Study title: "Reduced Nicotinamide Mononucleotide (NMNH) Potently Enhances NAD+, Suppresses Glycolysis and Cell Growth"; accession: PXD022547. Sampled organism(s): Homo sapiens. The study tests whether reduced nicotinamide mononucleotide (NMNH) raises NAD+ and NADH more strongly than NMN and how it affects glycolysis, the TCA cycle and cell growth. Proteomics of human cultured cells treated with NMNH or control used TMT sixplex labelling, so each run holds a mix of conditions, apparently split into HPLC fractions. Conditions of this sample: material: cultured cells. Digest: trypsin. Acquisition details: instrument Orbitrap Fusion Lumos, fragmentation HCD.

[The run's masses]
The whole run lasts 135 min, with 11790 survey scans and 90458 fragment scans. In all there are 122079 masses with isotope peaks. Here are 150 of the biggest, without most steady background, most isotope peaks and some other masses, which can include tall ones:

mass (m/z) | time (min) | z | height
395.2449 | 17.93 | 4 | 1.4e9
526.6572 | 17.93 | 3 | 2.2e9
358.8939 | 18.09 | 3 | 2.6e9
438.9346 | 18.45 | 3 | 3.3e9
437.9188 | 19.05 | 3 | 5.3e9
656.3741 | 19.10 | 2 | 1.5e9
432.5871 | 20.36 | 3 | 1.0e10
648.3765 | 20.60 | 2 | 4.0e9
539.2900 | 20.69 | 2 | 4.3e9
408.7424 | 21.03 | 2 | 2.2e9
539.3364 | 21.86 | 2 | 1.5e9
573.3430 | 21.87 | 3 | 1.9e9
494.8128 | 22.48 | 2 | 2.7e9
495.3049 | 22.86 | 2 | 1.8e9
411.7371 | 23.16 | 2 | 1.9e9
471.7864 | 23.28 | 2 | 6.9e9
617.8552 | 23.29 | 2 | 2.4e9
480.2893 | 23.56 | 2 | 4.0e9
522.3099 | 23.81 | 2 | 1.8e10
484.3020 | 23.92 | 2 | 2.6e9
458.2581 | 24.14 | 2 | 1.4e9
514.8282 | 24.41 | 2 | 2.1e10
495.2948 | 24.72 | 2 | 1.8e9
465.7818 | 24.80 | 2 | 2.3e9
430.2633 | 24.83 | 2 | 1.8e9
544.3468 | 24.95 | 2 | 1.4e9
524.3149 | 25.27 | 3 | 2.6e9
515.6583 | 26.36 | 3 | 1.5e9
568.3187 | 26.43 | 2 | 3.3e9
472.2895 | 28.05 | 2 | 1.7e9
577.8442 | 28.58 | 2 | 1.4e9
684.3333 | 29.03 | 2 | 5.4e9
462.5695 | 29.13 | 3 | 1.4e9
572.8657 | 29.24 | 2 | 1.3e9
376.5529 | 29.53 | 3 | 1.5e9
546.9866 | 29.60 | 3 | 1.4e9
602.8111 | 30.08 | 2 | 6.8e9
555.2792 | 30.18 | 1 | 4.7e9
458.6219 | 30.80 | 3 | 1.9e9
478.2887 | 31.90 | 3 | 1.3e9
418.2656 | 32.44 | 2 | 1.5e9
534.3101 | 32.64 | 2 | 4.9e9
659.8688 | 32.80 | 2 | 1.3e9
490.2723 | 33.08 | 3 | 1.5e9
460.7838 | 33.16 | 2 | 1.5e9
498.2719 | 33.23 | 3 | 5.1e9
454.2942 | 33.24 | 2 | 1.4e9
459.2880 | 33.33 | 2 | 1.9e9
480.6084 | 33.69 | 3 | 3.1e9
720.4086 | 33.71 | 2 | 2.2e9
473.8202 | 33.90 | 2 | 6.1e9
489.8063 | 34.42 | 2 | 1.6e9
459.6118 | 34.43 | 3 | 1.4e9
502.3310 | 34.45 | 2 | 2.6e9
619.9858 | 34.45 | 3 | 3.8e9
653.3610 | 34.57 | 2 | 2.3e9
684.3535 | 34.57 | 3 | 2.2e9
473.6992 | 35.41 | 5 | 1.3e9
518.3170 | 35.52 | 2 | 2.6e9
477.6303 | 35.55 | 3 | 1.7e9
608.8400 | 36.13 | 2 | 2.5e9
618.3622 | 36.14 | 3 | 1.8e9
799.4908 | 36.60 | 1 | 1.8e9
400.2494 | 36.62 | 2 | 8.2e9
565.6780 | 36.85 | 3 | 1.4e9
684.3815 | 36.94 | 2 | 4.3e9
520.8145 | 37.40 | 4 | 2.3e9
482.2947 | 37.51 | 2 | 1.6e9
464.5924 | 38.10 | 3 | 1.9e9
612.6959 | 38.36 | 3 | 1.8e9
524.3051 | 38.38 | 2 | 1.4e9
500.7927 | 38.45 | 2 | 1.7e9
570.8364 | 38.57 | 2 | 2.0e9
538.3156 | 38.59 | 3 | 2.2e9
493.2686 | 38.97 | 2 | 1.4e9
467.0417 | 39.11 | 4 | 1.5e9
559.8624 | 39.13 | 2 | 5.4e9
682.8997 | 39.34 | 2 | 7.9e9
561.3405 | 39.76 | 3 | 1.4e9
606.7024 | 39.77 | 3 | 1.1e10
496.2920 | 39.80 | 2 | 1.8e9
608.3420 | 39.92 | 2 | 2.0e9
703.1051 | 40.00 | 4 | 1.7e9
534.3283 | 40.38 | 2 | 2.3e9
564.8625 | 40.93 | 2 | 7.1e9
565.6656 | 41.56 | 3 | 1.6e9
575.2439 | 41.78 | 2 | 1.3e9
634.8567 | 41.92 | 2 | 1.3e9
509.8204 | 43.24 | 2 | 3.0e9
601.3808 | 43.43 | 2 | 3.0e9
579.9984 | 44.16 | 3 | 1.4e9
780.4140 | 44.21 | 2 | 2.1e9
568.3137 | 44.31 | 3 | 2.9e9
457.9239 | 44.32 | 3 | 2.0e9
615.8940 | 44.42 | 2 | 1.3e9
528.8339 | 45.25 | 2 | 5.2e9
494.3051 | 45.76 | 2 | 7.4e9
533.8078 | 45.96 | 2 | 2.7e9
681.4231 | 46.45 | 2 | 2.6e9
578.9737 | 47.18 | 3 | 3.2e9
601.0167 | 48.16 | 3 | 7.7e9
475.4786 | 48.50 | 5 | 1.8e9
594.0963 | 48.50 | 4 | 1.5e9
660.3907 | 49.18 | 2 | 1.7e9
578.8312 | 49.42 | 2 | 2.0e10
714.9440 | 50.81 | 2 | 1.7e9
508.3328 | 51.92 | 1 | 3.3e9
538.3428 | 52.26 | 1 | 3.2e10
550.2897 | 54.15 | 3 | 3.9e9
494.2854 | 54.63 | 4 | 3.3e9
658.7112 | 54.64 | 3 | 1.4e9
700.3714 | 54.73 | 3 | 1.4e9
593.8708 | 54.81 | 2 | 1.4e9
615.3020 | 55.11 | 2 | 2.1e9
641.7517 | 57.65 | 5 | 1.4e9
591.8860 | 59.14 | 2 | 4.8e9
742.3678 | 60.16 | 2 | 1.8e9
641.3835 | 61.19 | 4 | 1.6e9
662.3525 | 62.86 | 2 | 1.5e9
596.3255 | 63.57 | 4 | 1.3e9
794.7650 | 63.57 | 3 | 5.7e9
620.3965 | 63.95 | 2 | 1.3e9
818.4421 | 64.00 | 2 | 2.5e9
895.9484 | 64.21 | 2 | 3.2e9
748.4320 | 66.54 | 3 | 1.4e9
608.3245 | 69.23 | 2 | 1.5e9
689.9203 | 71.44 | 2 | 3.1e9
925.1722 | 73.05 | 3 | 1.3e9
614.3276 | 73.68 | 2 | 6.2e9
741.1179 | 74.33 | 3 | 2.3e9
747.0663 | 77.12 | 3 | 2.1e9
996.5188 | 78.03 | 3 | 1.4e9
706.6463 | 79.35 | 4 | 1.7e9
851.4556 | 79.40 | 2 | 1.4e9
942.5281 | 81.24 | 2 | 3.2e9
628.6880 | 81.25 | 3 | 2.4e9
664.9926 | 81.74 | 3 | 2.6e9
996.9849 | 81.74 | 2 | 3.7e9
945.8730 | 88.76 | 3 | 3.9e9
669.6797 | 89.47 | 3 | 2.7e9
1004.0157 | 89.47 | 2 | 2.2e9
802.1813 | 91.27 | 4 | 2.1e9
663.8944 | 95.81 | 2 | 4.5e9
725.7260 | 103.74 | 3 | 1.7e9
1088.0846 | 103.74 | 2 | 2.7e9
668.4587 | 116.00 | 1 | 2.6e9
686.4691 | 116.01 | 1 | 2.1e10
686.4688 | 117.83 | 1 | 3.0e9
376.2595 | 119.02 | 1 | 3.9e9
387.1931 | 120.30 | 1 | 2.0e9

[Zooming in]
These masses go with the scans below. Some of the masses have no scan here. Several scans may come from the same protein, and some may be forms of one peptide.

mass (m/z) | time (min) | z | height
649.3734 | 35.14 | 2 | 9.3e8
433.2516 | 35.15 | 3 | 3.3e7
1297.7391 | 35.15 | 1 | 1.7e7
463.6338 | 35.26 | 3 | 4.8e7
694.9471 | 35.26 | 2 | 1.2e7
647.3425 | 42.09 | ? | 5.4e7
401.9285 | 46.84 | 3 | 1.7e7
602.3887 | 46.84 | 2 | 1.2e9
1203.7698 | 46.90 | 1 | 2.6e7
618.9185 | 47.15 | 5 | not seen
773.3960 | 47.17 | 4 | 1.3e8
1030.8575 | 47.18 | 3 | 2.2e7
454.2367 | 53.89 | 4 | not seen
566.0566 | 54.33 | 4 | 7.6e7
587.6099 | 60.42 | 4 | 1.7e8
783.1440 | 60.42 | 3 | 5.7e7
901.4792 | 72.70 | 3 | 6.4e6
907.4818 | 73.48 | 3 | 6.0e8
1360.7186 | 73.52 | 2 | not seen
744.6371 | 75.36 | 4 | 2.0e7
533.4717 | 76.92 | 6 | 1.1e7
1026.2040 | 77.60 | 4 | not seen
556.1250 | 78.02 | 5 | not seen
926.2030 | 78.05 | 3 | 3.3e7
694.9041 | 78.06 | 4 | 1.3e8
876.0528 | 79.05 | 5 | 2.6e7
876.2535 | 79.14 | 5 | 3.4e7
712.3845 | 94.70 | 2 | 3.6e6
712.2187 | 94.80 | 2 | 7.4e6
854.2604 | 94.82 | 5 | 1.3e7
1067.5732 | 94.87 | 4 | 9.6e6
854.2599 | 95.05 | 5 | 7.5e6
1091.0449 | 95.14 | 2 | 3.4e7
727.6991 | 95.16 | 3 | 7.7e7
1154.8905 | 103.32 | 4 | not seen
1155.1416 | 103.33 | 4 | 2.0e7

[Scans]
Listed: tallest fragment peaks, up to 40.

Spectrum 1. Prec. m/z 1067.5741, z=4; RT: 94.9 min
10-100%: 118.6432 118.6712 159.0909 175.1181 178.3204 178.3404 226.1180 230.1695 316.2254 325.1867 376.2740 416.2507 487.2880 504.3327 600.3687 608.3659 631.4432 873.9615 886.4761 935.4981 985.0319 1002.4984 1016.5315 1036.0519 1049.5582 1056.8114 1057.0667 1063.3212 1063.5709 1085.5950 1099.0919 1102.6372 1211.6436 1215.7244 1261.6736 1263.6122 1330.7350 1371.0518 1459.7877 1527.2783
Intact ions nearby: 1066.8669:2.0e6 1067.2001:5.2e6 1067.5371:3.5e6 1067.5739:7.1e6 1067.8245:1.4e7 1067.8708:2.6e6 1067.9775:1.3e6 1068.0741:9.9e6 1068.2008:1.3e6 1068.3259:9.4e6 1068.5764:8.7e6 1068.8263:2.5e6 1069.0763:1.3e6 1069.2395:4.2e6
Peak identities:
175.12,y1
631.44,y3
316.23,y3 2+
1102.64,y8
1215.72,y9
608.37,y9 2+
1330.74,y10
1459.79,y11
873.96,y13 2+
1036.05,y16 2+
1085.60,y17 2+
416.25,b1
487.29,b2
600.37,b3
1016.53,b7
935.50,b15 2+
985.03,b16 2+
1049.56,b17 2+
1099.09,b18 2+
1211.64,b20 2+
1063.32,precursor-NH3 4+
226.12,int. PQ
325.19,int. VPQ
159.09,immonium W
230.17,intact tag
1063.57,precursor-NH3 4+ 13C
Rank 1: (+229.16)-WALSQSNPSALRETVVEVPQVTWEDIGGLEDVK(+229.16)R - highly likely, 90%
Source protein: Transitional endoplasmic reticulum ATPase (VCP, P55072)

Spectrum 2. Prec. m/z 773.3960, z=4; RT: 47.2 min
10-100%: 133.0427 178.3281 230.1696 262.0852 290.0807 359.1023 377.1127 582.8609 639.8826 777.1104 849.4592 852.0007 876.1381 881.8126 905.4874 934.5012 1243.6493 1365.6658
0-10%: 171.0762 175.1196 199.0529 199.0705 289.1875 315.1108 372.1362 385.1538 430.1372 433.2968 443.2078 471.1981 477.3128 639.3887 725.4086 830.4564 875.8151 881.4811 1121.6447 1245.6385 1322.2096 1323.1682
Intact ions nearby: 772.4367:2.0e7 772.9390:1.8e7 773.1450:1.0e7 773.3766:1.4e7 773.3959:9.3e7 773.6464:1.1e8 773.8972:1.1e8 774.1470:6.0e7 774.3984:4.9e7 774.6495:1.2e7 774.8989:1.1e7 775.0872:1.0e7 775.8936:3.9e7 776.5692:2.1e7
Peak identities:
433.30,y2
477.31,y4 2+
582.86,y6 2+
639.88,y7 2+
852.00,y11 2+
777.11,y16 3+
830.46,y17 3+
849.46,y18 3+
1322.21,y19 2+
881.81,y19 3+
905.49,y20 3+
934.50,y21 3+
290.08,b2
377.11,b3
359.10,b3-H2O
430.14,b4-H2O
133.04,a1
262.09,a2
315.11,int. PGC(+57.02)
372.14,int. PGC(+57.02)G
230.17,intact tag
Rank 1: C(+57.02)ESAPGC(+57.02)GVWQRPVIDNPNYK(+229.16)GK(+229.16) - almost certain, 99%
Source protein: Calnexin (CANX, P27824)

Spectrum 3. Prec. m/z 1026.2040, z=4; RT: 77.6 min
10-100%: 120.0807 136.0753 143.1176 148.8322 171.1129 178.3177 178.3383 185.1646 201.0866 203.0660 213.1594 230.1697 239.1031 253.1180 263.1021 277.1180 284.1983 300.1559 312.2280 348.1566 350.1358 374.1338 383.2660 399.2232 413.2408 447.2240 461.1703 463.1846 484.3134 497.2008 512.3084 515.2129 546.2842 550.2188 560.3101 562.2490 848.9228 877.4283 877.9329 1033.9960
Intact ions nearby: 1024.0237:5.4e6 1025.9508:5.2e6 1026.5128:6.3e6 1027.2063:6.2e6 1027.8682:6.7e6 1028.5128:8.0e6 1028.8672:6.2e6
Peak identities:
239.10,y2
848.92,b15 2+
877.43,b16 2+
560.31,b4-H2O
120.08,immonium F
136.08,immonium Y
230.17,intact tag
877.93,b16 2+ 13C
Rank 1: (+229.16)-GFGSFRFPSGNQGGAGPSQGSGGGTGGSVYTEDNDDDLYG selected as M+1 - about even, 55%; or other - about even, 45%
Source protein: Transitional endoplasmic reticulum ATPase (VCP, P55072), if the peptide is right

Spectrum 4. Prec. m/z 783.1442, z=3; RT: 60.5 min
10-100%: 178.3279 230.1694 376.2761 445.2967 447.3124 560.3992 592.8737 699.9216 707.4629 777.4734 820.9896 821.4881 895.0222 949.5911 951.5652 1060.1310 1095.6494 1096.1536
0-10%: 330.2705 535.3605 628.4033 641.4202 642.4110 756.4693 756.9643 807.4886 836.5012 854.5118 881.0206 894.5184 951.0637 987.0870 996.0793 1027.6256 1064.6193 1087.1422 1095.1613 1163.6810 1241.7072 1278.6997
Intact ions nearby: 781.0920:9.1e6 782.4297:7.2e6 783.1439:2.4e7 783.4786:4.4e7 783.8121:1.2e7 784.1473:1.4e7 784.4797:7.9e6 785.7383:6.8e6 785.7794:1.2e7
Peak identities:
376.28,y1
447.31,y2
560.40,y3
707.46,y4
836.50,y5
949.59,y6
1064.62,y7
1163.68,y8
1278.70,y9
445.30,b2
641.42,b4
535.36,b6 2+
592.87,b7 2+
642.41,b8 2+
699.92,b9 2+
756.47,b10 2+
820.99,b11 2+
894.52,b12 2+
951.06,b13 2+
895.02,y12-NH3 2+
987.09,y14-NH3 2+
330.27,a1
777.47,precursor-NH3 3+
230.17,intact tag
756.96,b10 2+ 13C
821.49,b11 2+ 13C
Rank 1: (+229.16)-KSPVAK(+229.16)DVDLEFLAK(+229.16) - about even, 55%; or K(+229.16)SPVAK(+229.16)DVDLEFLAK(+229.16) - about even, 40%
Source protein: Transitional endoplasmic reticulum ATPase (VCP, P55072)

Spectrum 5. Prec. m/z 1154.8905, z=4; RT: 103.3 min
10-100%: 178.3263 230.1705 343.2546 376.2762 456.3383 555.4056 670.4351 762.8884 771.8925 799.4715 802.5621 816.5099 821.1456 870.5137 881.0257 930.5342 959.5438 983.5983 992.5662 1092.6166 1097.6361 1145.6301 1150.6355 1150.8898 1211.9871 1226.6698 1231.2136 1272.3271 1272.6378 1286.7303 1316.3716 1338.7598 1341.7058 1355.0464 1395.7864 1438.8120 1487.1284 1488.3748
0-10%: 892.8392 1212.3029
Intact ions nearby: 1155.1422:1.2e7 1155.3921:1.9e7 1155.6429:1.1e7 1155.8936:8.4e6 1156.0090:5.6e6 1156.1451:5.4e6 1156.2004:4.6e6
Peak identities:
376.28,y1
802.56,y5
816.51,y12 2+
881.03,y13 2+
1231.21,y17 2+
821.15,y17 3+
1338.76,y19 2+
892.84,y19 3+
930.53,y20 3+
1438.81,y21 2+
959.54,y21 3+
1488.37,y22 2+
992.57,y22 3+
1092.62,y25 3+
1211.99,y28 3+
1316.37,y31 3+
343.25,b1
456.34,b2
555.41,b3
670.44,b4
799.47,b5
870.51,b6
983.60,b7
1097.64,b8
1226.67,b9
1341.71,b10
1272.33,b30 3+
1286.73,y18-NH3 2+
1150.64,precursor-NH3 4+
230.17,intact tag
1150.89,precursor-NH3 4+ 13C
Rank 1: (+229.16)-LIVDEAINEDNSVVSLSQPK(+229.16)MDELQLFRGDTVLLK(+229.16) - almost certain, 99%
Source protein: Transitional endoplasmic reticulum ATPase (VCP, P55072)

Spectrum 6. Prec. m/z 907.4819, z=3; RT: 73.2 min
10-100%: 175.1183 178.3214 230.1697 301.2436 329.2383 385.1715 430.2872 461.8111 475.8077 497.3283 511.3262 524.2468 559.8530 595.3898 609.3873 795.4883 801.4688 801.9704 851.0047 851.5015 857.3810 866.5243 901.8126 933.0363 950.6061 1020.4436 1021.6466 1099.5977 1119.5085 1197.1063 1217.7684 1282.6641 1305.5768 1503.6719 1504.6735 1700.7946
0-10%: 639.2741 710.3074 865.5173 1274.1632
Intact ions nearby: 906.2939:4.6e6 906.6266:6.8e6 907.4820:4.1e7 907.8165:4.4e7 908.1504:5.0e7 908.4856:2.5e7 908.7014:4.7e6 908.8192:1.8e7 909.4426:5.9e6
Peak identities:
175.12,y1
524.25,y4
639.27,y5
710.31,y6
857.38,y7
1020.44,y8
1119.51,y9
1305.58,y11
1503.67,y13
329.24,b1
430.29,b2
950.61,b4
475.81,b4 2+
1021.65,b5
511.33,b5 2+
559.85,b6 2+
1217.77,b7
609.39,b7 2+
801.47,b11 2+
851.00,b12 2+
301.24,a1
901.81,precursor-NH3 3+
385.17,int. PTGE
230.17,intact tag
801.97,b11 2+ 13C
851.50,b12 2+ 13C
1504.67,y13 13C
Rank 1: (+229.16)-VTYK(+229.16)APVPTGEVYFADSFDR - almost certain, 99%
Source protein: Calnexin (CANX, P27824)

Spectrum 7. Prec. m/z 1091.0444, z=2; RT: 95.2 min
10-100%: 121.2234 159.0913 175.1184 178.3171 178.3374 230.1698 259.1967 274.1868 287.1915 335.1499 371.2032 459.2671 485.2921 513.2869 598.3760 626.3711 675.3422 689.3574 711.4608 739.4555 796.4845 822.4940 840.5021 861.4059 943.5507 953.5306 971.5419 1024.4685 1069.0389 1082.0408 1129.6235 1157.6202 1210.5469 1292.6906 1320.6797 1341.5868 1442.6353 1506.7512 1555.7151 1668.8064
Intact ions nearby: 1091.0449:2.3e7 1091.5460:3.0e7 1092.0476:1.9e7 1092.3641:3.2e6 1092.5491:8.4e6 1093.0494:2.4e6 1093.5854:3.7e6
Peak identities:
175.12,y1
274.19,y2
459.27,y4
675.34,y6
861.41,y8
1210.55,y10
1341.59,y11
1442.64,y12
1555.72,y13
1668.81,y14
287.19,b1
513.29,b3
626.37,b4
739.46,b5
840.50,b6
971.54,b7
1320.68,b9
1506.75,b11
371.20,y3-NH3
822.49,b6-H2O
953.53,b7-H2O
259.20,a1
485.29,a3
598.38,a4
711.46,a5
943.55,a7
1292.69,a9
1082.04,precursor-H2O 2+
159.09,immonium W
230.17,intact tag
Rank 1: (+229.16)-GPELLTMW(+15.99)FGESEANVR - almost certain, 99%
Source protein: Transitional endoplasmic reticulum ATPase (VCP, P55072)

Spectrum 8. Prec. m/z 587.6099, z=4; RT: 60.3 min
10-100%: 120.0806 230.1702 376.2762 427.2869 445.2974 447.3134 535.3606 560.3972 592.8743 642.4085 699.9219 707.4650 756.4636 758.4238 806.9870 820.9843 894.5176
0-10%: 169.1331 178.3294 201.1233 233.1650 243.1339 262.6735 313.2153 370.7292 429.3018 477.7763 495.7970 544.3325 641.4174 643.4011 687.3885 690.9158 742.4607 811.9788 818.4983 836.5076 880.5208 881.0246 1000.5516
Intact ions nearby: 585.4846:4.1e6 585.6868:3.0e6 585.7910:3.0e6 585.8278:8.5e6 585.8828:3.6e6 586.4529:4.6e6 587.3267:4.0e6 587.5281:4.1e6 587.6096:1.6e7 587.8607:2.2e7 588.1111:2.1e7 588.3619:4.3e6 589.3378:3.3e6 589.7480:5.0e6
Peak identities:
376.28,y1
447.31,y2
560.40,y3
707.47,y4
836.51,y5
445.30,b2
641.42,b4
535.36,b6 2+
592.87,b7 2+
642.41,b8 2+
699.92,b9 2+
756.46,b10 2+
820.98,b11 2+
894.52,b12 2+
429.30,y2-H2O
427.29,b2-H2O
262.67,b3-H2O 2+
690.92,b9-H2O 2+
811.98,b11-H2O 2+
243.13,int. LE
544.33,int. AK(+229.16)D
643.40,int. VAK(+229.16)D
687.39,int. K(+229.16)DVD
120.08,immonium F
230.17,intact tag
Rank 1: K(+229.16)SPVAK(+229.16)DVDLEFLAK(+229.16) - more likely than not, 65%; or (+229.16)-KSPVAK(+229.16)DVDLEFLAK(+229.16) - less likely, 30%
Source protein: Transitional endoplasmic reticulum ATPase (VCP, P55072)

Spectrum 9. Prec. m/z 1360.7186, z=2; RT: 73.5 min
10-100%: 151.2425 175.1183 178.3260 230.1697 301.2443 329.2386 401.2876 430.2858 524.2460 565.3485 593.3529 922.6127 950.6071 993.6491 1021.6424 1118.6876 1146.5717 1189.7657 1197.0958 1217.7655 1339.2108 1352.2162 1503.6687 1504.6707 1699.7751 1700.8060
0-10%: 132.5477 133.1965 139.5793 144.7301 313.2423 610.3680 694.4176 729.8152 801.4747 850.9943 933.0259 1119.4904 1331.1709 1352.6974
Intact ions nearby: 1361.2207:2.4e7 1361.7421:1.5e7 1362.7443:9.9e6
The same neutral mass as scan 6, at another charge and at about the same time. The peaks in common include that scan's b4, b5, b7, b11 2+, b12 2+, y1, y4 and y13.
Peak identities:
175.12,y1
524.25,y4
1503.67,y13
1699.78,y15
329.24,b1
430.29,b2
593.35,b3
950.61,b4
1021.64,b5
1118.69,b6
1217.77,b7
801.47,b11 2+
850.99,b12 2+
301.24,a1
565.35,a3
922.61,a4
993.65,a5
1189.77,a7
1352.22,precursor-NH3 2+
230.17,intact tag
1504.67,y13 13C
Rank 1: (+229.16)-VTYK(+229.16)APVPTGEVYFADSFDR - almost certain, 99%
Source protein: Calnexin (CANX, P27824)

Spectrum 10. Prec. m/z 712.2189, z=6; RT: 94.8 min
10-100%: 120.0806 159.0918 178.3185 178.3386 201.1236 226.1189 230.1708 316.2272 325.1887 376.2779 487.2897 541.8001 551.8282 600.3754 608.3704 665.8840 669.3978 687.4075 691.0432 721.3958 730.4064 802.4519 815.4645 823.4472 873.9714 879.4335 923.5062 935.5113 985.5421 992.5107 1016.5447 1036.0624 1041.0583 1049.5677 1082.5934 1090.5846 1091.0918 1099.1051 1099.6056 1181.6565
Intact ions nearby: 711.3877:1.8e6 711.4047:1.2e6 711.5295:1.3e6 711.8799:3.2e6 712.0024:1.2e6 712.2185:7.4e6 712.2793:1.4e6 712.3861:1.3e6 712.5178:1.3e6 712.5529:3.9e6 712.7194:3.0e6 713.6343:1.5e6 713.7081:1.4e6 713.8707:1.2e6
Peak identities:
316.23,y3 2+
551.83,y8 2+
608.37,y9 2+
665.88,y10 2+
730.41,y11 2+
823.45,y12 2+
873.97,y13 2+
923.51,y14 2+
1036.06,y16 2+
691.04,y16 3+
487.29,b2
600.38,b3
687.41,b4
815.46,b5
1016.54,b7
935.51,b15 2+
1049.57,b17 2+
1099.11,b18 2+
721.40,y11-H2O 2+
669.40,b4-H2O
1041.06,b17-NH3 2+
1090.58,b18-NH3 2+
201.12,int. LS
226.12,int. PQ
325.19,int. VPQ
159.09,immonium W
230.17,intact tag
1091.09,b18-NH3 2+ 13C
1099.61,b18 2+ 13C
Rank 1: (+229.16)-WALSQSNPSALRETVVEVPQVTWEDIGGLEDVK(+229.16)R selected as M+1 - highly likely, 90%
Source protein: Transitional endoplasmic reticulum ATPase (VCP, P55072)

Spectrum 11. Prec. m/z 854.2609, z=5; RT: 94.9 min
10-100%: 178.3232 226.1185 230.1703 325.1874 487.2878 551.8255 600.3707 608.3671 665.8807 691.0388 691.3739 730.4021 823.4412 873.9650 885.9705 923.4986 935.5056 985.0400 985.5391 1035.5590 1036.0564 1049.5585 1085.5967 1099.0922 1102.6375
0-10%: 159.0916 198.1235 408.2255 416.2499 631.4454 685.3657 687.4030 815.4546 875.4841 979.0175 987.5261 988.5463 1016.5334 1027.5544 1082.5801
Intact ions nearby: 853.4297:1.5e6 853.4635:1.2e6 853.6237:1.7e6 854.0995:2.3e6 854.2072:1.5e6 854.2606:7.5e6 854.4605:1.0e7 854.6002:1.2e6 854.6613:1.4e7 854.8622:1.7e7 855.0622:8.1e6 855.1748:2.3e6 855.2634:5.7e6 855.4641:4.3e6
Same neutral mass as scan 1, at another charge and at about the same time. Shared peaks include scan 1's b17 2+, b18 2+, y3, y8, y9 2+, y13 2+, y16 2+ and y17 2+.
Peak identities:
631.45,y3
1102.64,y8
551.83,y8 2+
608.37,y9 2+
665.88,y10 2+
730.40,y11 2+
823.44,y12 2+
873.97,y13 2+
923.50,y14 2+
987.53,y15 2+
1036.06,y16 2+
691.04,y16 3+
1085.60,y17 2+
416.25,b1
487.29,b2
600.37,b3
687.40,b4
815.45,b5
1016.53,b7
885.97,b14 2+
935.51,b15 2+
985.04,b16 2+
1049.56,b17 2+
1099.09,b18 2+
979.02,y15-NH3 2+
988.55,a7
198.12,int. PQ-CO
226.12,int. PQ
325.19,int. VPQ
159.09,immonium W
230.17,intact tag
691.37,y16 3+ 13C
985.54,b16 2+ 13C
Rank 1: (+229.16)-WALSQSNPSALRETVVEVPQVTWEDIGGLEDVK(+229.16)R - almost certain, 99%
Source protein: Transitional endoplasmic reticulum ATPase (VCP, P55072)

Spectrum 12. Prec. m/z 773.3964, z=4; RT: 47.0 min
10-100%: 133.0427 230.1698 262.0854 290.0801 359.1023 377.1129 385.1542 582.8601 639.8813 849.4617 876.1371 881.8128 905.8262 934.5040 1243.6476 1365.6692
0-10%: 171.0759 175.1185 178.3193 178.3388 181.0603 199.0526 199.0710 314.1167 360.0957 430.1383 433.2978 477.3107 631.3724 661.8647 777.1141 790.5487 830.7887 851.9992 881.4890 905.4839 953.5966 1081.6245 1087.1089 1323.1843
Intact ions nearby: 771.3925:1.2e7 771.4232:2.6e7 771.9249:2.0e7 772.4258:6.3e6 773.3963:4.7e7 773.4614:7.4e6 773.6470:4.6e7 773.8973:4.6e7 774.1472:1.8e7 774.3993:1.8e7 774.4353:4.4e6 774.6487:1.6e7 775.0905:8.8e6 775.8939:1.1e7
Same precursor as scan 2 and at about the same time. Recurring here: scan 2's y6 2+, y7 2+, y11 2+, y16 3+, y18 3+, y19 3+, y20 3+ and y21 3+.
Peak identities:
433.30,y2
790.55,y3
477.31,y4 2+
582.86,y6 2+
639.88,y7 2+
852.00,y11 2+
1087.11,y14 2+
777.11,y16 3+
849.46,y18 3+
881.81,y19 3+
905.48,y20 3+
934.50,y21 3+
290.08,b2
377.11,b3
631.37,y7-NH3 2+
359.10,b3-H2O
430.14,b4-H2O
133.04,a1
262.09,a2
230.17,intact tag
905.83,y20 3+ 13C
Rank 1: C(+57.02)ESAPGC(+57.02)GVWQRPVIDNPNYK(+229.16)GK(+229.16) - almost certain, 99%
Source protein: Calnexin (CANX, P27824)

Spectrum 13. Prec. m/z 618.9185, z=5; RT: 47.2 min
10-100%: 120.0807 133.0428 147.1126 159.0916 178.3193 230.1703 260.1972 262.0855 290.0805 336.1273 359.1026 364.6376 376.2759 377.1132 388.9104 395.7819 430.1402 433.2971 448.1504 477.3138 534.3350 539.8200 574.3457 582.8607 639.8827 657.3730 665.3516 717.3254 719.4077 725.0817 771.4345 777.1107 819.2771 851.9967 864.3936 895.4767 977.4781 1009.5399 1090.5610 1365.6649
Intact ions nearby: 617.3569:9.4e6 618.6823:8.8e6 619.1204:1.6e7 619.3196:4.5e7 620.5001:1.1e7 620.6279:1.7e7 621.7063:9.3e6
Same neutral mass as scan 12, in a different charge state and at about the same time. Shared peaks include that scan's b2, b3, y2, y4 2+, y6 2+, y7 2+, y11 2+ and y16 3+.
Peak identities:
376.28,y1
433.30,y2
395.78,y3 2+
477.31,y4 2+
534.34,y5 2+
582.86,y6 2+
388.91,y6 3+
639.88,y7 2+
852.00,y11 2+
725.08,y14 3+
777.11,y16 3+
290.08,b2
377.11,b3
448.15,b4
819.28,b8
574.35,y6-NH3 2+
359.10,b3-H2O
430.14,b4-H2O
133.04,a1
262.09,a2
159.09,immonium W
230.17,intact tag
Rank 1: C(+57.02)ESAPGC(+57.02)GVWQRPVIDNPNYK(+229.16)GK(+229.16) - almost certain, 99%
Source protein: Calnexin (CANX, P27824)

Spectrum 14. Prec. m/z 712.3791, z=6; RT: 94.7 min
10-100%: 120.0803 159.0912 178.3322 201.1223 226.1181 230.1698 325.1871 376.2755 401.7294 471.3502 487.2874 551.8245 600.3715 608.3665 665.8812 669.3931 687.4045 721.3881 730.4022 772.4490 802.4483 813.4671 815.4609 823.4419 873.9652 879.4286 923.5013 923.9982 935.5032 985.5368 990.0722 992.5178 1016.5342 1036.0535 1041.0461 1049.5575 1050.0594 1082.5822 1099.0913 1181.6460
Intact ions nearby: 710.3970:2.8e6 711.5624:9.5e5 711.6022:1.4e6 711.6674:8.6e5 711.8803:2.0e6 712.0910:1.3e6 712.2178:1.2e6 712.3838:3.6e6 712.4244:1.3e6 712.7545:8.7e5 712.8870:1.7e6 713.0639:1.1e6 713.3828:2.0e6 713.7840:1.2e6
Peak identities:
551.82,y8 2+
608.37,y9 2+
665.88,y10 2+
730.40,y11 2+
823.44,y12 2+
873.97,y13 2+
923.50,y14 2+
1036.05,y16 2+
487.29,b2
600.37,b3
687.40,b4
815.46,b5
1016.53,b7
935.50,b15 2+
1049.56,b17 2+
1099.09,b18 2+
669.39,b4-H2O
1041.05,b17-NH3 2+
201.12,int. LS
226.12,int. PQ
325.19,int. VPQ
159.09,immonium W
230.17,intact tag
924.00,y14 2+ 13C
1050.06,b17 2+ 13C
Rank 1: (+229.16)-WALSQSNPSALRETVVEVPQVTWEDIGGLEDVK(+229.16)R selected as M+2 - more likely than not, 70%; or (+229.16)-WALSQSNPSALRETVVEVPQ(+0.98)VTWEDIGGLEDVK(+229.16)R selected as M+1 - less likely, 15%
Source protein: Transitional endoplasmic reticulum ATPase (VCP, P55072)

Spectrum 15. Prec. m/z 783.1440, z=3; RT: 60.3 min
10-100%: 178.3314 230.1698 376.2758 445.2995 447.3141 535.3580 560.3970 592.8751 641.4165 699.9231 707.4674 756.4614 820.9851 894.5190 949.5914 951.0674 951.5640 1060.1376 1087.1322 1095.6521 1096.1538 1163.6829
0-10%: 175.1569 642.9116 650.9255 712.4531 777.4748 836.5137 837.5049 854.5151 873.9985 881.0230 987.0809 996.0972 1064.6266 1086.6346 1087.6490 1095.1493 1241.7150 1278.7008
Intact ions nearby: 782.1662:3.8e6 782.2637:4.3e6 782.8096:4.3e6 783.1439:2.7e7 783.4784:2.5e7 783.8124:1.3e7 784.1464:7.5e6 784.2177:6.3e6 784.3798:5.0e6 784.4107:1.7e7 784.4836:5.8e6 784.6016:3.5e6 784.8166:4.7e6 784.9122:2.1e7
Peak identities:
376.28,y1
447.31,y2
560.40,y3
707.47,y4
836.51,y5
949.59,y6
1064.63,y7
1163.68,y8
1278.70,y9
445.30,b2
641.42,b4
712.45,b5
535.36,b6 2+
592.88,b7 2+
699.92,b9 2+
756.46,b10 2+
820.99,b11 2+
894.52,b12 2+
951.07,b13 2+
987.08,y14-NH3 2+
777.47,precursor-NH3 3+
230.17,intact tag
951.56,b13 2+ 13C
Rank 1: (+229.16)-KSPVAK(+229.16)DVDLEFLAK(+229.16) - highly likely, 90%; or K(+229.16)SPVAK(+229.16)DVDLEFLAK(+229.16) - less likely, 10%
Source protein: Transitional endoplasmic reticulum ATPase (VCP, P55072)

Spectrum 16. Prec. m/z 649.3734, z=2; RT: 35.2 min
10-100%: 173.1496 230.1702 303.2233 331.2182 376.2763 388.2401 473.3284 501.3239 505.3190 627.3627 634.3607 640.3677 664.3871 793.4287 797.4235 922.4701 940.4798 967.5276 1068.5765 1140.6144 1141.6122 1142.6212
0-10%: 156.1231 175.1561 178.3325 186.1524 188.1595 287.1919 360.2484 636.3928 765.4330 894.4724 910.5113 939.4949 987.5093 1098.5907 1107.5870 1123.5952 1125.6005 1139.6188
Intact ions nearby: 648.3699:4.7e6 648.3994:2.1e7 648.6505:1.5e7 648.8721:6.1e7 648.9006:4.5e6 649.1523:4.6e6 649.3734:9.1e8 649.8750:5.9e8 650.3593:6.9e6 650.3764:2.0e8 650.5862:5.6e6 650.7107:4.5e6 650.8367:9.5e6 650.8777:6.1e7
Peak identities:
376.28,y1
505.32,y2
634.36,y3
797.42,y4
910.51,y5
967.53,y6
331.22,b1
388.24,b2
501.32,b3
664.39,b4
793.43,b5
922.47,b6
303.22,a1
360.25,a2
473.33,a3
636.39,a4
765.43,a5
894.47,a6
640.37,precursor-H2O 2+
230.17,intact tag
Rank 1: (+229.16)-TGIYEEK(+229.16) - almost certain, 99%
Source protein: Calnexin (CANX, P27824)

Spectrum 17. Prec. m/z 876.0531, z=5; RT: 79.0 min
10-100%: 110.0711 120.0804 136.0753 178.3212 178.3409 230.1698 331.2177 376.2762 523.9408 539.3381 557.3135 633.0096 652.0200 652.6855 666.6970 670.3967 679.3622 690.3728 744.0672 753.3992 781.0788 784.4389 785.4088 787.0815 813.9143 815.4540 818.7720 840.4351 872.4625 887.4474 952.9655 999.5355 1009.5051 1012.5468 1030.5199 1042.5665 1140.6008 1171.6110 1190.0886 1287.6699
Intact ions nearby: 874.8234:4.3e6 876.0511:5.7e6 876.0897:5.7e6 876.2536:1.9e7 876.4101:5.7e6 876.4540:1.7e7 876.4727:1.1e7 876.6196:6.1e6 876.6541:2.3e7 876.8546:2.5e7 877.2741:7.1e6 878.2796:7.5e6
Peak identities:
376.28,y1
539.34,y2
840.44,y5
679.36,y7 2+
785.41,y9 2+
523.94,y9 3+
813.91,y10 2+
887.45,y11 2+
952.97,y12 2+
1009.51,y13 2+
1190.09,y16 2+
1030.52,y20 3+
331.22,b1
557.31,b3
670.40,b4
784.44,b5
1012.55,b7
1140.60,b8
1287.67,b9
633.01,b12 3+
999.54,b13 2+
666.70,b13 3+
753.40,b15 3+
787.08,b16 3+
1171.61,b16-NH3 2+
872.46,precursor-H2O 5+
110.07,immonium H
120.08,immonium F
136.08,immonium Y
230.17,intact tag
Rank 1: (+229.16)-TPELNLDQFHDK(+229.16)TPYTIMFGPDK(+229.16)C(+57.02)GEDYK(+229.16) - almost certain, 99%
Source protein: Calnexin (CANX, P27824)

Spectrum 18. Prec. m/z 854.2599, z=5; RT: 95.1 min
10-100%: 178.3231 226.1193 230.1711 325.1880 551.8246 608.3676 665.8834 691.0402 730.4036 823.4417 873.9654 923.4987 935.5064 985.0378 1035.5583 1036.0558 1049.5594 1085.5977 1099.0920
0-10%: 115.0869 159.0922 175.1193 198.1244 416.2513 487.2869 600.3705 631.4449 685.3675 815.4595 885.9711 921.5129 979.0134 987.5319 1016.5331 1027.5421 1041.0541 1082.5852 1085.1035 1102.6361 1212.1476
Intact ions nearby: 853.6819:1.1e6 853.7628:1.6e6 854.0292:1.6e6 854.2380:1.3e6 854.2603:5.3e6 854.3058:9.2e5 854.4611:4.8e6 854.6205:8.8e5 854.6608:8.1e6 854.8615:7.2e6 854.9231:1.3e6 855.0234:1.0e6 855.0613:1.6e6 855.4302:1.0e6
Same neutral mass as scan 1, at another charge and at about the same time. Recurring here: scan 1's b18 2+, y1, y3, y8, y9 2+, y13 2+, y16 2+ and y17 2+.
Peak identities:
175.12,y1
631.44,y3
1102.64,y8
551.82,y8 2+
608.37,y9 2+
665.88,y10 2+
730.40,y11 2+
823.44,y12 2+
873.97,y13 2+
923.50,y14 2+
987.53,y15 2+
1036.06,y16 2+
691.04,y16 3+
1085.60,y17 2+
416.25,b1
487.29,b2
600.37,b3
815.46,b5
1016.53,b7
885.97,b14 2+
935.51,b15 2+
985.04,b16 2+
1049.56,b17 2+
1099.09,b18 2+
979.01,y15-NH3 2+
1027.54,y16-NH3 2+
1041.05,b17-NH3 2+
198.12,int. PQ-CO
226.12,int. PQ
325.19,int. VPQ
159.09,immonium W
230.17,intact tag
Rank 1: (+229.16)-WALSQSNPSALRETVVEVPQVTWEDIGGLEDVK(+229.16)R - almost certain, 99%
Source protein: Transitional endoplasmic reticulum ATPase (VCP, P55072)

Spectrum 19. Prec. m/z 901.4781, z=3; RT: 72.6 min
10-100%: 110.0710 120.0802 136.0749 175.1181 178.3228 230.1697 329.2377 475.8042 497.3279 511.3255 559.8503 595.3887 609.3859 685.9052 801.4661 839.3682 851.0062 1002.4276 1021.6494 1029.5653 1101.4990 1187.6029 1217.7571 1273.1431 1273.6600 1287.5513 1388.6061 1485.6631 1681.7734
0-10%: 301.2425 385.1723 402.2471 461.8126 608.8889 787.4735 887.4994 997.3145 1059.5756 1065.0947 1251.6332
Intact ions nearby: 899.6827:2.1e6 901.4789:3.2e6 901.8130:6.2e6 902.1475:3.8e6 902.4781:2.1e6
Peak identities:
175.12,y1
839.37,y7
1002.43,y8
1101.50,y9
1287.55,y11
1388.61,y12
1485.66,y13
1681.77,y15
1187.60,y19 2+
329.24,b1
475.80,b4 2+
1021.65,b5
511.33,b5 2+
559.85,b6 2+
1217.76,b7
609.39,b7 2+
801.47,b11 2+
851.01,b12 2+
301.24,a1
385.17,int. PTGE
120.08,immonium F
136.07,immonium Y
230.17,intact tag
Rank 1: (+229.16)-VTYK(+229.16)APVPTGEVYFAD(-18.01)SFDR - less likely, 35%; or (+229.16)-VTYK(+229.16)APVPTGEVYFADSFD(-18.01)R - less likely, 35%; or (+229.16)-VTYK(+229.16)APVPTGEVYFADS(-18.01)FDR - less likely, 15%; or other - less likely, 15%
Source protein: Calnexin (CANX, P27824)

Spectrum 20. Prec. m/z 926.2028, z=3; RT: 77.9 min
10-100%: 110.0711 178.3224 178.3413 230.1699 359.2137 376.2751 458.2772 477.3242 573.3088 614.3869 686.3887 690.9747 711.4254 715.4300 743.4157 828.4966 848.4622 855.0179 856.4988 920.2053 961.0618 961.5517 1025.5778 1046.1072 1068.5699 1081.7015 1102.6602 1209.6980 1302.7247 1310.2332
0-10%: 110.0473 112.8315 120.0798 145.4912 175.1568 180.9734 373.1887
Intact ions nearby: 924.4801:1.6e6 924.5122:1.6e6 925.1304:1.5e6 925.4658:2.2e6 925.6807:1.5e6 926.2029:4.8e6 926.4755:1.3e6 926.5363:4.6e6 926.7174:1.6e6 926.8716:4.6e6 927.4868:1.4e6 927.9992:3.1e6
Peak identities:
376.28,y1
477.32,y2
614.39,y3
1081.70,y7
855.02,y13 2+
961.06,y15 2+
1046.11,y17 2+
1102.66,y18 2+
1209.70,y20 2+
359.21,b1
458.28,b2
573.31,b3
686.39,b4
743.42,b5
856.50,b6
1068.57,b8
848.46,b14 2+
961.55,b16 2+
1025.58,b17 2+
920.21,precursor-H2O 3+
110.07,immonium H
230.17,intact tag
Rank 1: (+229.16)-EVDIGIPDATGRLEILQIHTK(+229.16) - almost certain, 99%
Source protein: Transitional endoplasmic reticulum ATPase (VCP, P55072)

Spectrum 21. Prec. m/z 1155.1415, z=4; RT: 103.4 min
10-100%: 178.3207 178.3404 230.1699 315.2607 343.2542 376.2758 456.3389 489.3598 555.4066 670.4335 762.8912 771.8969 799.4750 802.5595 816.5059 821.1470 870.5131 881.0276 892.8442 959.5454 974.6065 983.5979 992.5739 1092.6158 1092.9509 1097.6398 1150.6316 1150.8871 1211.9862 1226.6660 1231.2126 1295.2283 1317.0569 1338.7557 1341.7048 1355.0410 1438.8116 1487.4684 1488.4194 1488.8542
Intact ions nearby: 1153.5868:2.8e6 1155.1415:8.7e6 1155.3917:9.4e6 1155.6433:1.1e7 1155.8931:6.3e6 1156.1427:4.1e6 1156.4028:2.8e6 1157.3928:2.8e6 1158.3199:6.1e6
Peak identities:
376.28,y1
489.36,y2
802.56,y5
974.61,y7
816.51,y12 2+
881.03,y13 2+
1231.21,y17 2+
821.15,y17 3+
1338.76,y19 2+
892.84,y19 3+
1438.81,y21 2+
959.55,y21 3+
992.57,y22 3+
1092.62,y25 3+
1211.99,y28 3+
343.25,b1
456.34,b2
555.41,b3
670.43,b4
799.48,b5
870.51,b6
983.60,b7
1097.64,b8
1341.70,b10
315.26,a1
1150.63,precursor-NH3 4+
230.17,intact tag
1092.95,y25 3+ 13C
1150.89,precursor-NH3 4+ 13C
Rank 1: (+229.16)-LIVDEAINEDNSVVSLSQPK(+229.16)MDELQLFRGDTVLLK(+229.16) selected as M+1 - almost certain, 99%
Source protein: Transitional endoplasmic reticulum ATPase (VCP, P55072)

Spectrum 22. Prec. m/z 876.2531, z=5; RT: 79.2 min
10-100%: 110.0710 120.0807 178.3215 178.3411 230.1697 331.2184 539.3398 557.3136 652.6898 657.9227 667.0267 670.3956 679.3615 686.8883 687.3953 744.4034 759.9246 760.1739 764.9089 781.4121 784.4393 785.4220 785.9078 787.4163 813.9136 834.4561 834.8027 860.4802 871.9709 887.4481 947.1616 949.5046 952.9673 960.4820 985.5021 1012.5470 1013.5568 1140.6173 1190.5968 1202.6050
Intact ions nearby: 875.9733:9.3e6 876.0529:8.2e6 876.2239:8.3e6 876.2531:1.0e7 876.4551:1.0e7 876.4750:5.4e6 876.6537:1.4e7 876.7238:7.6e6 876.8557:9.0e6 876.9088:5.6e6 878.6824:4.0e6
Peak identities:
539.34,y2
679.36,y7 2+
813.91,y10 2+
887.45,y11 2+
952.97,y12 2+
331.22,b1
557.31,b3
670.40,b4
784.44,b5
1012.55,b7
1140.62,b8
110.07,immonium H
120.08,immonium F
230.17,intact tag
1013.56,b7 13C
Rank 1: (+229.16)-TPELNLDQFHDK(+229.16)TPYTIMFGPDK(+229.16)C(+57.02)GEDYK(+229.16) selected as M+1 - highly likely, 90%
Source protein: Calnexin (CANX, P27824)

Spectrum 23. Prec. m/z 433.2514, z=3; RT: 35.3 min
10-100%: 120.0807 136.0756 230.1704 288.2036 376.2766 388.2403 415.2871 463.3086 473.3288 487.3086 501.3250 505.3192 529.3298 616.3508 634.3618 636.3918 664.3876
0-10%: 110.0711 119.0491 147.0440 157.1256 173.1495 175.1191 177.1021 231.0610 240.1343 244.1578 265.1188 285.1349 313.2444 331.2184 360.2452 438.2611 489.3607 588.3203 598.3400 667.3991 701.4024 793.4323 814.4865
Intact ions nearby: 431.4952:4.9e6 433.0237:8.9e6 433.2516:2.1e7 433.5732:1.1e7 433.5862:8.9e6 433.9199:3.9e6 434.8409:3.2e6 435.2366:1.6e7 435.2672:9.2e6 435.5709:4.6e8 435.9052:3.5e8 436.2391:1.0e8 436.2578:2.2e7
The same neutral mass as scan 16, in a different charge state and at about the same time. Shared peaks include that scan's b1, b2, b3, b4, b5, y1, y2 and y3.
Peak identities:
376.28,y1
505.32,y2
634.36,y3
331.22,b1
388.24,b2
501.33,b3
664.39,b4
793.43,b5
487.31,y2-H2O
244.16,y2-H2O 2+
616.35,y3-H2O
360.25,a2
473.33,a3
636.39,a4
136.08,immonium Y
230.17,intact tag
Rank 1: (+229.16)-TGIYEEK(+229.16) - almost certain, 99%
Source protein: Calnexin (CANX, P27824)

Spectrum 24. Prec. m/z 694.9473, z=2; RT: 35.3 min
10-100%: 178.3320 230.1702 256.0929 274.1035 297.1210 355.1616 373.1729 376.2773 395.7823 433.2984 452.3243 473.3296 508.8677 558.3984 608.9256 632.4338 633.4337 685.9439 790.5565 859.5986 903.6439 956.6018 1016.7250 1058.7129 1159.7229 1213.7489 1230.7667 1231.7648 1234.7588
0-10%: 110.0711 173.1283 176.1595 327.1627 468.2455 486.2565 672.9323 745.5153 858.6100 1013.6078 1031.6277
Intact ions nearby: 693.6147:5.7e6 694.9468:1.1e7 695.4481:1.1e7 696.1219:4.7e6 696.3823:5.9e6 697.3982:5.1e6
Peak identities:
376.28,y1
433.30,y2
790.56,y3
903.64,y4
452.32,y4 2+
1016.73,y5
508.87,y5 2+
558.40,y6 2+
608.93,y7 2+
274.10,b3
373.17,b4
486.26,b5
956.60,b7
256.09,b3-H2O
355.16,b4-H2O
468.25,b5-H2O
685.94,precursor-H2O 2+
230.17,intact tag
Rank 1: GDTVLLK(+229.16)GK(+229.16) - almost certain, 99%
Source protein: Transitional endoplasmic reticulum ATPase (VCP, P55072)

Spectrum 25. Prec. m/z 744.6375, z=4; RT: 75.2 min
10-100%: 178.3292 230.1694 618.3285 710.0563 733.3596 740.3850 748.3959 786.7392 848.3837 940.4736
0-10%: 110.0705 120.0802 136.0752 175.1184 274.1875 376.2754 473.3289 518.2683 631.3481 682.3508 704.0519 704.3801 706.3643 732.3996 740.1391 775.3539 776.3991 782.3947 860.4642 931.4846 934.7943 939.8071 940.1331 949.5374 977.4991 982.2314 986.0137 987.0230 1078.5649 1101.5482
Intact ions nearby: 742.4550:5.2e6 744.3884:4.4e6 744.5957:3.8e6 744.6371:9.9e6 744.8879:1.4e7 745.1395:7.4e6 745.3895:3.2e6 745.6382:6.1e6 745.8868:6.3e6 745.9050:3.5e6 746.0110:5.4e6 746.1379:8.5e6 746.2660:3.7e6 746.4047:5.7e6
Peak identities:
175.12,y1
518.27,y4
631.35,y5
732.40,y6
860.46,y7
931.48,y8
1078.56,y9
710.06,y15 3+
748.40,y16 3+
786.74,y17 3+
618.33,b4
733.36,b5
848.38,b6
682.35,b13 3+
782.39,b16 3+
940.47,b12-H2O 2+
740.14,precursor-H2O 4+
740.39,precursor-NH3 4+
120.08,immonium F
136.08,immonium Y
230.17,intact tag
Rank 1: (+229.16)-SVSDN(+0.98)DIRK(+229.16)YEMFAQTLQQSR - almost certain, 98%
Source protein: Transitional endoplasmic reticulum ATPase (VCP, P55072)

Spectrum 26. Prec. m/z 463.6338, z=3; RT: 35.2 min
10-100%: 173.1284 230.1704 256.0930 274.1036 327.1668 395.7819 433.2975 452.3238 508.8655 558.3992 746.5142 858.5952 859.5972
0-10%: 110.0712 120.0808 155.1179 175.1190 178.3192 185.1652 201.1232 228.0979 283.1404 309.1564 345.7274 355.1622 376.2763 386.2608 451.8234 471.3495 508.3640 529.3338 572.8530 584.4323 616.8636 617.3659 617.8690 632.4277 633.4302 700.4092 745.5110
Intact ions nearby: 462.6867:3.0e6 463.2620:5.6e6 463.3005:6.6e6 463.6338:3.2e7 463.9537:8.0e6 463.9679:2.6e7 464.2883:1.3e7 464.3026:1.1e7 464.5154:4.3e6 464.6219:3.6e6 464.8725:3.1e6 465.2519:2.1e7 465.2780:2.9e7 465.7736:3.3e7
Same neutral mass as scan 24, in a different charge state and at about the same time. The peaks in common include that scan's b3, y1, y2, y4 2+, y5 2+ and y6 2+.
Peak identities:
376.28,y1
433.30,y2
395.78,y3 2+
452.32,y4 2+
508.87,y5 2+
558.40,y6 2+
274.10,b3
256.09,b3-H2O
355.16,b4-H2O
173.13,int. TV-CO
201.12,int. TV
471.35,int. LK(+229.16)
584.43,int. LLK(+229.16)
230.17,intact tag
Rank 1: GDTVLLK(+229.16)GK(+229.16) - almost certain, 99%
Source protein: Transitional endoplasmic reticulum ATPase (VCP, P55072)

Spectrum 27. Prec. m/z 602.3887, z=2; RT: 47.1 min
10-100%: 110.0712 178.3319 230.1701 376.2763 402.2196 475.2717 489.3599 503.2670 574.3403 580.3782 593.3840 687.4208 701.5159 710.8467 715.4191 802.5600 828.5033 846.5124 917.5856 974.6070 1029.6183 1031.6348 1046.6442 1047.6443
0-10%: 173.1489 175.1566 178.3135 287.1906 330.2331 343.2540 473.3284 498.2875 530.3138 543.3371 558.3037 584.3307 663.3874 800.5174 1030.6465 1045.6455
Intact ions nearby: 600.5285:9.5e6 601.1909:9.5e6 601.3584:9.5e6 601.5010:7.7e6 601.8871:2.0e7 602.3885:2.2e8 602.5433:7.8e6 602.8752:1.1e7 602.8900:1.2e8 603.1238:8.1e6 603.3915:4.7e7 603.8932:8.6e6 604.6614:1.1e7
Peak identities:
376.28,y1
489.36,y2
701.52,y4
802.56,y5
917.59,y6
287.19,b1
402.22,b2
503.27,b3
715.42,b5
828.50,b6
475.27,a3
687.42,a5
593.38,precursor-H2O 2+
230.17,intact tag
Rank 1: (+229.16)-GDTVLLK(+229.16) - highly likely, 95%
Source protein: Transitional endoplasmic reticulum ATPase (VCP, P55072) (or a close relative)

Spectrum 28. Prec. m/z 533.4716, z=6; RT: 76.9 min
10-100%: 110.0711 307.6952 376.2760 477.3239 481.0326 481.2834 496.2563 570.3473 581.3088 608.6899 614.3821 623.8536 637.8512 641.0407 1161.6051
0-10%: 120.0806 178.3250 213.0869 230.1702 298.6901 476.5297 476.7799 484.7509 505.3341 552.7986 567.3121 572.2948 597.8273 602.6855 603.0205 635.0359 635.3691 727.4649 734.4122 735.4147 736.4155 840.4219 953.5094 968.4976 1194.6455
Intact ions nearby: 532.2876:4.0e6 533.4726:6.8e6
Peak identities:
376.28,y1
477.32,y2
614.38,y3
307.70,y3 2+
727.46,y4
570.35,y13 3+
608.69,y14 3+
641.04,y15 3+
496.26,b6 2+
552.80,b7 2+
1161.61,b8
581.31,b8 2+
637.85,b9 2+
298.69,y3-H2O 2+
213.09,int. PD
110.07,immonium H
120.08,immonium F
230.17,intact tag
Rank 1: (+229.16)-FDREVDIGIPDATGRLEILQIHTK(+229.16) selected as M+1 - highly likely, 90%
Source protein: Transitional endoplasmic reticulum ATPase (VCP, P55072)

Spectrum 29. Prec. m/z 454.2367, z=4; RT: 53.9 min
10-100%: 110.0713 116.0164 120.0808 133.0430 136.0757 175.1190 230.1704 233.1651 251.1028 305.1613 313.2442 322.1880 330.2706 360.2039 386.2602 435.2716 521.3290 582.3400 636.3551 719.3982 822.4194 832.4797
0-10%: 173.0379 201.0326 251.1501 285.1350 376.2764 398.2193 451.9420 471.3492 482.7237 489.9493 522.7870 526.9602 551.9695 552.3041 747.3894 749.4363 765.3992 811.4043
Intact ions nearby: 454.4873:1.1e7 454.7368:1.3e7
Peak identities:
175.12,y1
322.19,y2
435.27,y3
582.34,y4
719.40,y5
360.20,y5 2+
832.48,y6
489.95,y9 3+
551.97,y11 3+
305.16,y2-NH3
482.72,b6-H2O 2+
811.40,b11-H2O 2+
133.04,a1
251.15,int. LH
285.14,int. HF
398.22,int. LHF
471.35,int. K(+229.16)L
521.33,int. YK(+229.16)
636.36,int. DYK(+229.16)
749.44,int. DYK(+229.16)L
765.40,int. EDYK(+229.16)
110.07,immonium H
120.08,immonium F
136.08,immonium Y
230.17,intact tag
552.30,y11 3+ 13C
Rank 1: C(+57.02)GEDYK(+229.16)LHFIFR - almost certain, 99%
Source protein: Calnexin (CANX, P27824) (or a close relative)

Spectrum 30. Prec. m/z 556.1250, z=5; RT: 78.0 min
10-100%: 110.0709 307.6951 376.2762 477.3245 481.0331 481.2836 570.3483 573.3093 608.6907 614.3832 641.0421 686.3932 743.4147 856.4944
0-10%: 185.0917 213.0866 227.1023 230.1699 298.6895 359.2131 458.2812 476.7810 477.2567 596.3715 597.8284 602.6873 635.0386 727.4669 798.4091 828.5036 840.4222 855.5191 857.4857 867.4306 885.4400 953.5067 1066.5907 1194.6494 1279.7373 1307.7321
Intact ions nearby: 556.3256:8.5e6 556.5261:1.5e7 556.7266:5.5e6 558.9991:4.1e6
Same neutral mass as scan 20, in a different charge state and at about the same time. The peaks in common include that scan's b2, b3, b4, b5, b6, y1, y2 and y3.
Peak identities:
376.28,y1
477.32,y2
614.38,y3
307.70,y3 2+
727.47,y4
855.52,y5
570.35,y13 3+
608.69,y14 3+
641.04,y15 3+
359.21,b1
458.28,b2
573.31,b3
686.39,b4
743.41,b5
856.49,b6
596.37,y3-H2O
298.69,y3-H2O 2+
828.50,a6
185.09,int. PD-CO
213.09,int. PD
110.07,immonium H
230.17,intact tag
Rank 1: (+229.16)-EVDIGIPDATGRLEILQIHTK(+229.16) - almost certain, 99%
Source protein: Transitional endoplasmic reticulum ATPase (VCP, P55072)

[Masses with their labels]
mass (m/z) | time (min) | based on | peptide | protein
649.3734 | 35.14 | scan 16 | (+229.16)-TGIYEEK(+229.16) | CANX
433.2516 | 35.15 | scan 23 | (+229.16)-TGIYEEK(+229.16) | CANX
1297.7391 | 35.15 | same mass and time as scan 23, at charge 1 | (+229.16)-TGIYEEK(+229.16) | CANX
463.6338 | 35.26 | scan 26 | GDTVLLK(+229.16)GK(+229.16) | VCP
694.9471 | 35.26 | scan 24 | GDTVLLK(+229.16)GK(+229.16) | VCP
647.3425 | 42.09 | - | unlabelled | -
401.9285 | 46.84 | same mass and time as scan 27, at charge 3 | (+229.16)-GDTVLLK(+229.16) | VCP (or a close relative)
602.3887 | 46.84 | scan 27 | (+229.16)-GDTVLLK(+229.16) | VCP (or a close relative)
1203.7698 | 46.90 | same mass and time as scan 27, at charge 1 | (+229.16)-GDTVLLK(+229.16) | VCP (or a close relative)
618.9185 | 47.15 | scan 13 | C(+57.02)ESAPGC(+57.02)GVWQRPVIDNPNYK(+229.16)GK(+229.16) | CANX
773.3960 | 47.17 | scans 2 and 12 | C(+57.02)ESAPGC(+57.02)GVWQRPVIDNPNYK(+229.16)GK(+229.16) | CANX
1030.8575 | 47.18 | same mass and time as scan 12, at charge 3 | C(+57.02)ESAPGC(+57.02)GVWQRPVIDNPNYK(+229.16)GK(+229.16) | CANX
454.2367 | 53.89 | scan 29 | C(+57.02)GEDYK(+229.16)LHFIFR | CANX (or a close relative)
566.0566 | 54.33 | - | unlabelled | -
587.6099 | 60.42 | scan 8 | K(+229.16)SPVAK(+229.16)DVDLEFLAK(+229.16) (site uncertain) | VCP
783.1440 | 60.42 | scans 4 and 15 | (+229.16)-KSPVAK(+229.16)DVDLEFLAK(+229.16) (site uncertain) | VCP
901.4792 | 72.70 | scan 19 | (+229.16)-VTYK(+229.16)APVPTGEVYFAD(-18.01)SFDR (site uncertain) | CANX
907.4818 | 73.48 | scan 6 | (+229.16)-VTYK(+229.16)APVPTGEVYFADSFDR | CANX
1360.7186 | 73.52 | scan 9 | (+229.16)-VTYK(+229.16)APVPTGEVYFADSFDR | CANX
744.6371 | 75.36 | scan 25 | (+229.16)-SVSDN(+0.98)DIRK(+229.16)YEMFAQTLQQSR | VCP
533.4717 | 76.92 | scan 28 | (+229.16)-FDREVDIGIPDATGRLEILQIHTK(+229.16) selected as M+1 | VCP
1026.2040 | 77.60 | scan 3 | (+229.16)-GFGSFRFPSGNQGGAGPSQGSGGGTGGSVYTEDNDDDLYG selected as M+1 (uncertain) | VCP, if the peptide is right
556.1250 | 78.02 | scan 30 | (+229.16)-EVDIGIPDATGRLEILQIHTK(+229.16) | VCP
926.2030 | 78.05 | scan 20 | (+229.16)-EVDIGIPDATGRLEILQIHTK(+229.16) | VCP
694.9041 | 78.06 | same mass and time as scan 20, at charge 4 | (+229.16)-EVDIGIPDATGRLEILQIHTK(+229.16) | VCP
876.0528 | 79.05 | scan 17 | (+229.16)-TPELNLDQFHDK(+229.16)TPYTIMFGPDK(+229.16)C(+57.02)GEDYK(+229.16) | CANX
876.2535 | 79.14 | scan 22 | (+229.16)-TPELNLDQFHDK(+229.16)TPYTIMFGPDK(+229.16)C(+57.02)GEDYK(+229.16) selected as M+1 | CANX
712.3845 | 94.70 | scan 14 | (+229.16)-WALSQSNPSALRETVVEVPQVTWEDIGGLEDVK(+229.16)R selected as M+2 (uncertain) | VCP
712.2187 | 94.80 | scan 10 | (+229.16)-WALSQSNPSALRETVVEVPQVTWEDIGGLEDVK(+229.16)R selected as M+1 | VCP
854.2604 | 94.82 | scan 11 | (+229.16)-WALSQSNPSALRETVVEVPQVTWEDIGGLEDVK(+229.16)R | VCP
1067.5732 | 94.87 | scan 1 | (+229.16)-WALSQSNPSALRETVVEVPQVTWEDIGGLEDVK(+229.16)R | VCP
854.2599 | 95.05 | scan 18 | (+229.16)-WALSQSNPSALRETVVEVPQVTWEDIGGLEDVK(+229.16)R | VCP
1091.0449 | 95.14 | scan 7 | (+229.16)-GPELLTMW(+15.99)FGESEANVR | VCP
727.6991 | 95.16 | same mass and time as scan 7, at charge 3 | (+229.16)-GPELLTMW(+15.99)FGESEANVR | VCP
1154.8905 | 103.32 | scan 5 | (+229.16)-LIVDEAINEDNSVVSLSQPK(+229.16)MDELQLFRGDTVLLK(+229.16) | VCP
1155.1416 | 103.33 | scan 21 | (+229.16)-LIVDEAINEDNSVVSLSQPK(+229.16)MDELQLFRGDTVLLK(+229.16) selected as M+1 | VCP

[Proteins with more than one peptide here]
- Scans 1, 4, 5, 7, 8, 10, 11, 14, 15, 18, 20, 21, 24, 25, 26, 27, 28 and 30: 9 peptides of Transitional endoplasmic reticulum ATPase (VCP, P55072). These scans cover residues 26-62, 363-386, 454-487, 544-560, 663-677 and 746-766 of its 806 residues. 1 of the peptides could also come from a close relative. Scan 3 may belong here too.
- Scans 2, 6, 9, 12, 13, 16, 17, 19, 22, 23 and 29: 5 peptides of Calnexin (CANX, P27824). These scans cover residues 58-77, 171-205, 211-217 and 360-382 of its 592 residues. 1 of the peptides could also come from a close relative.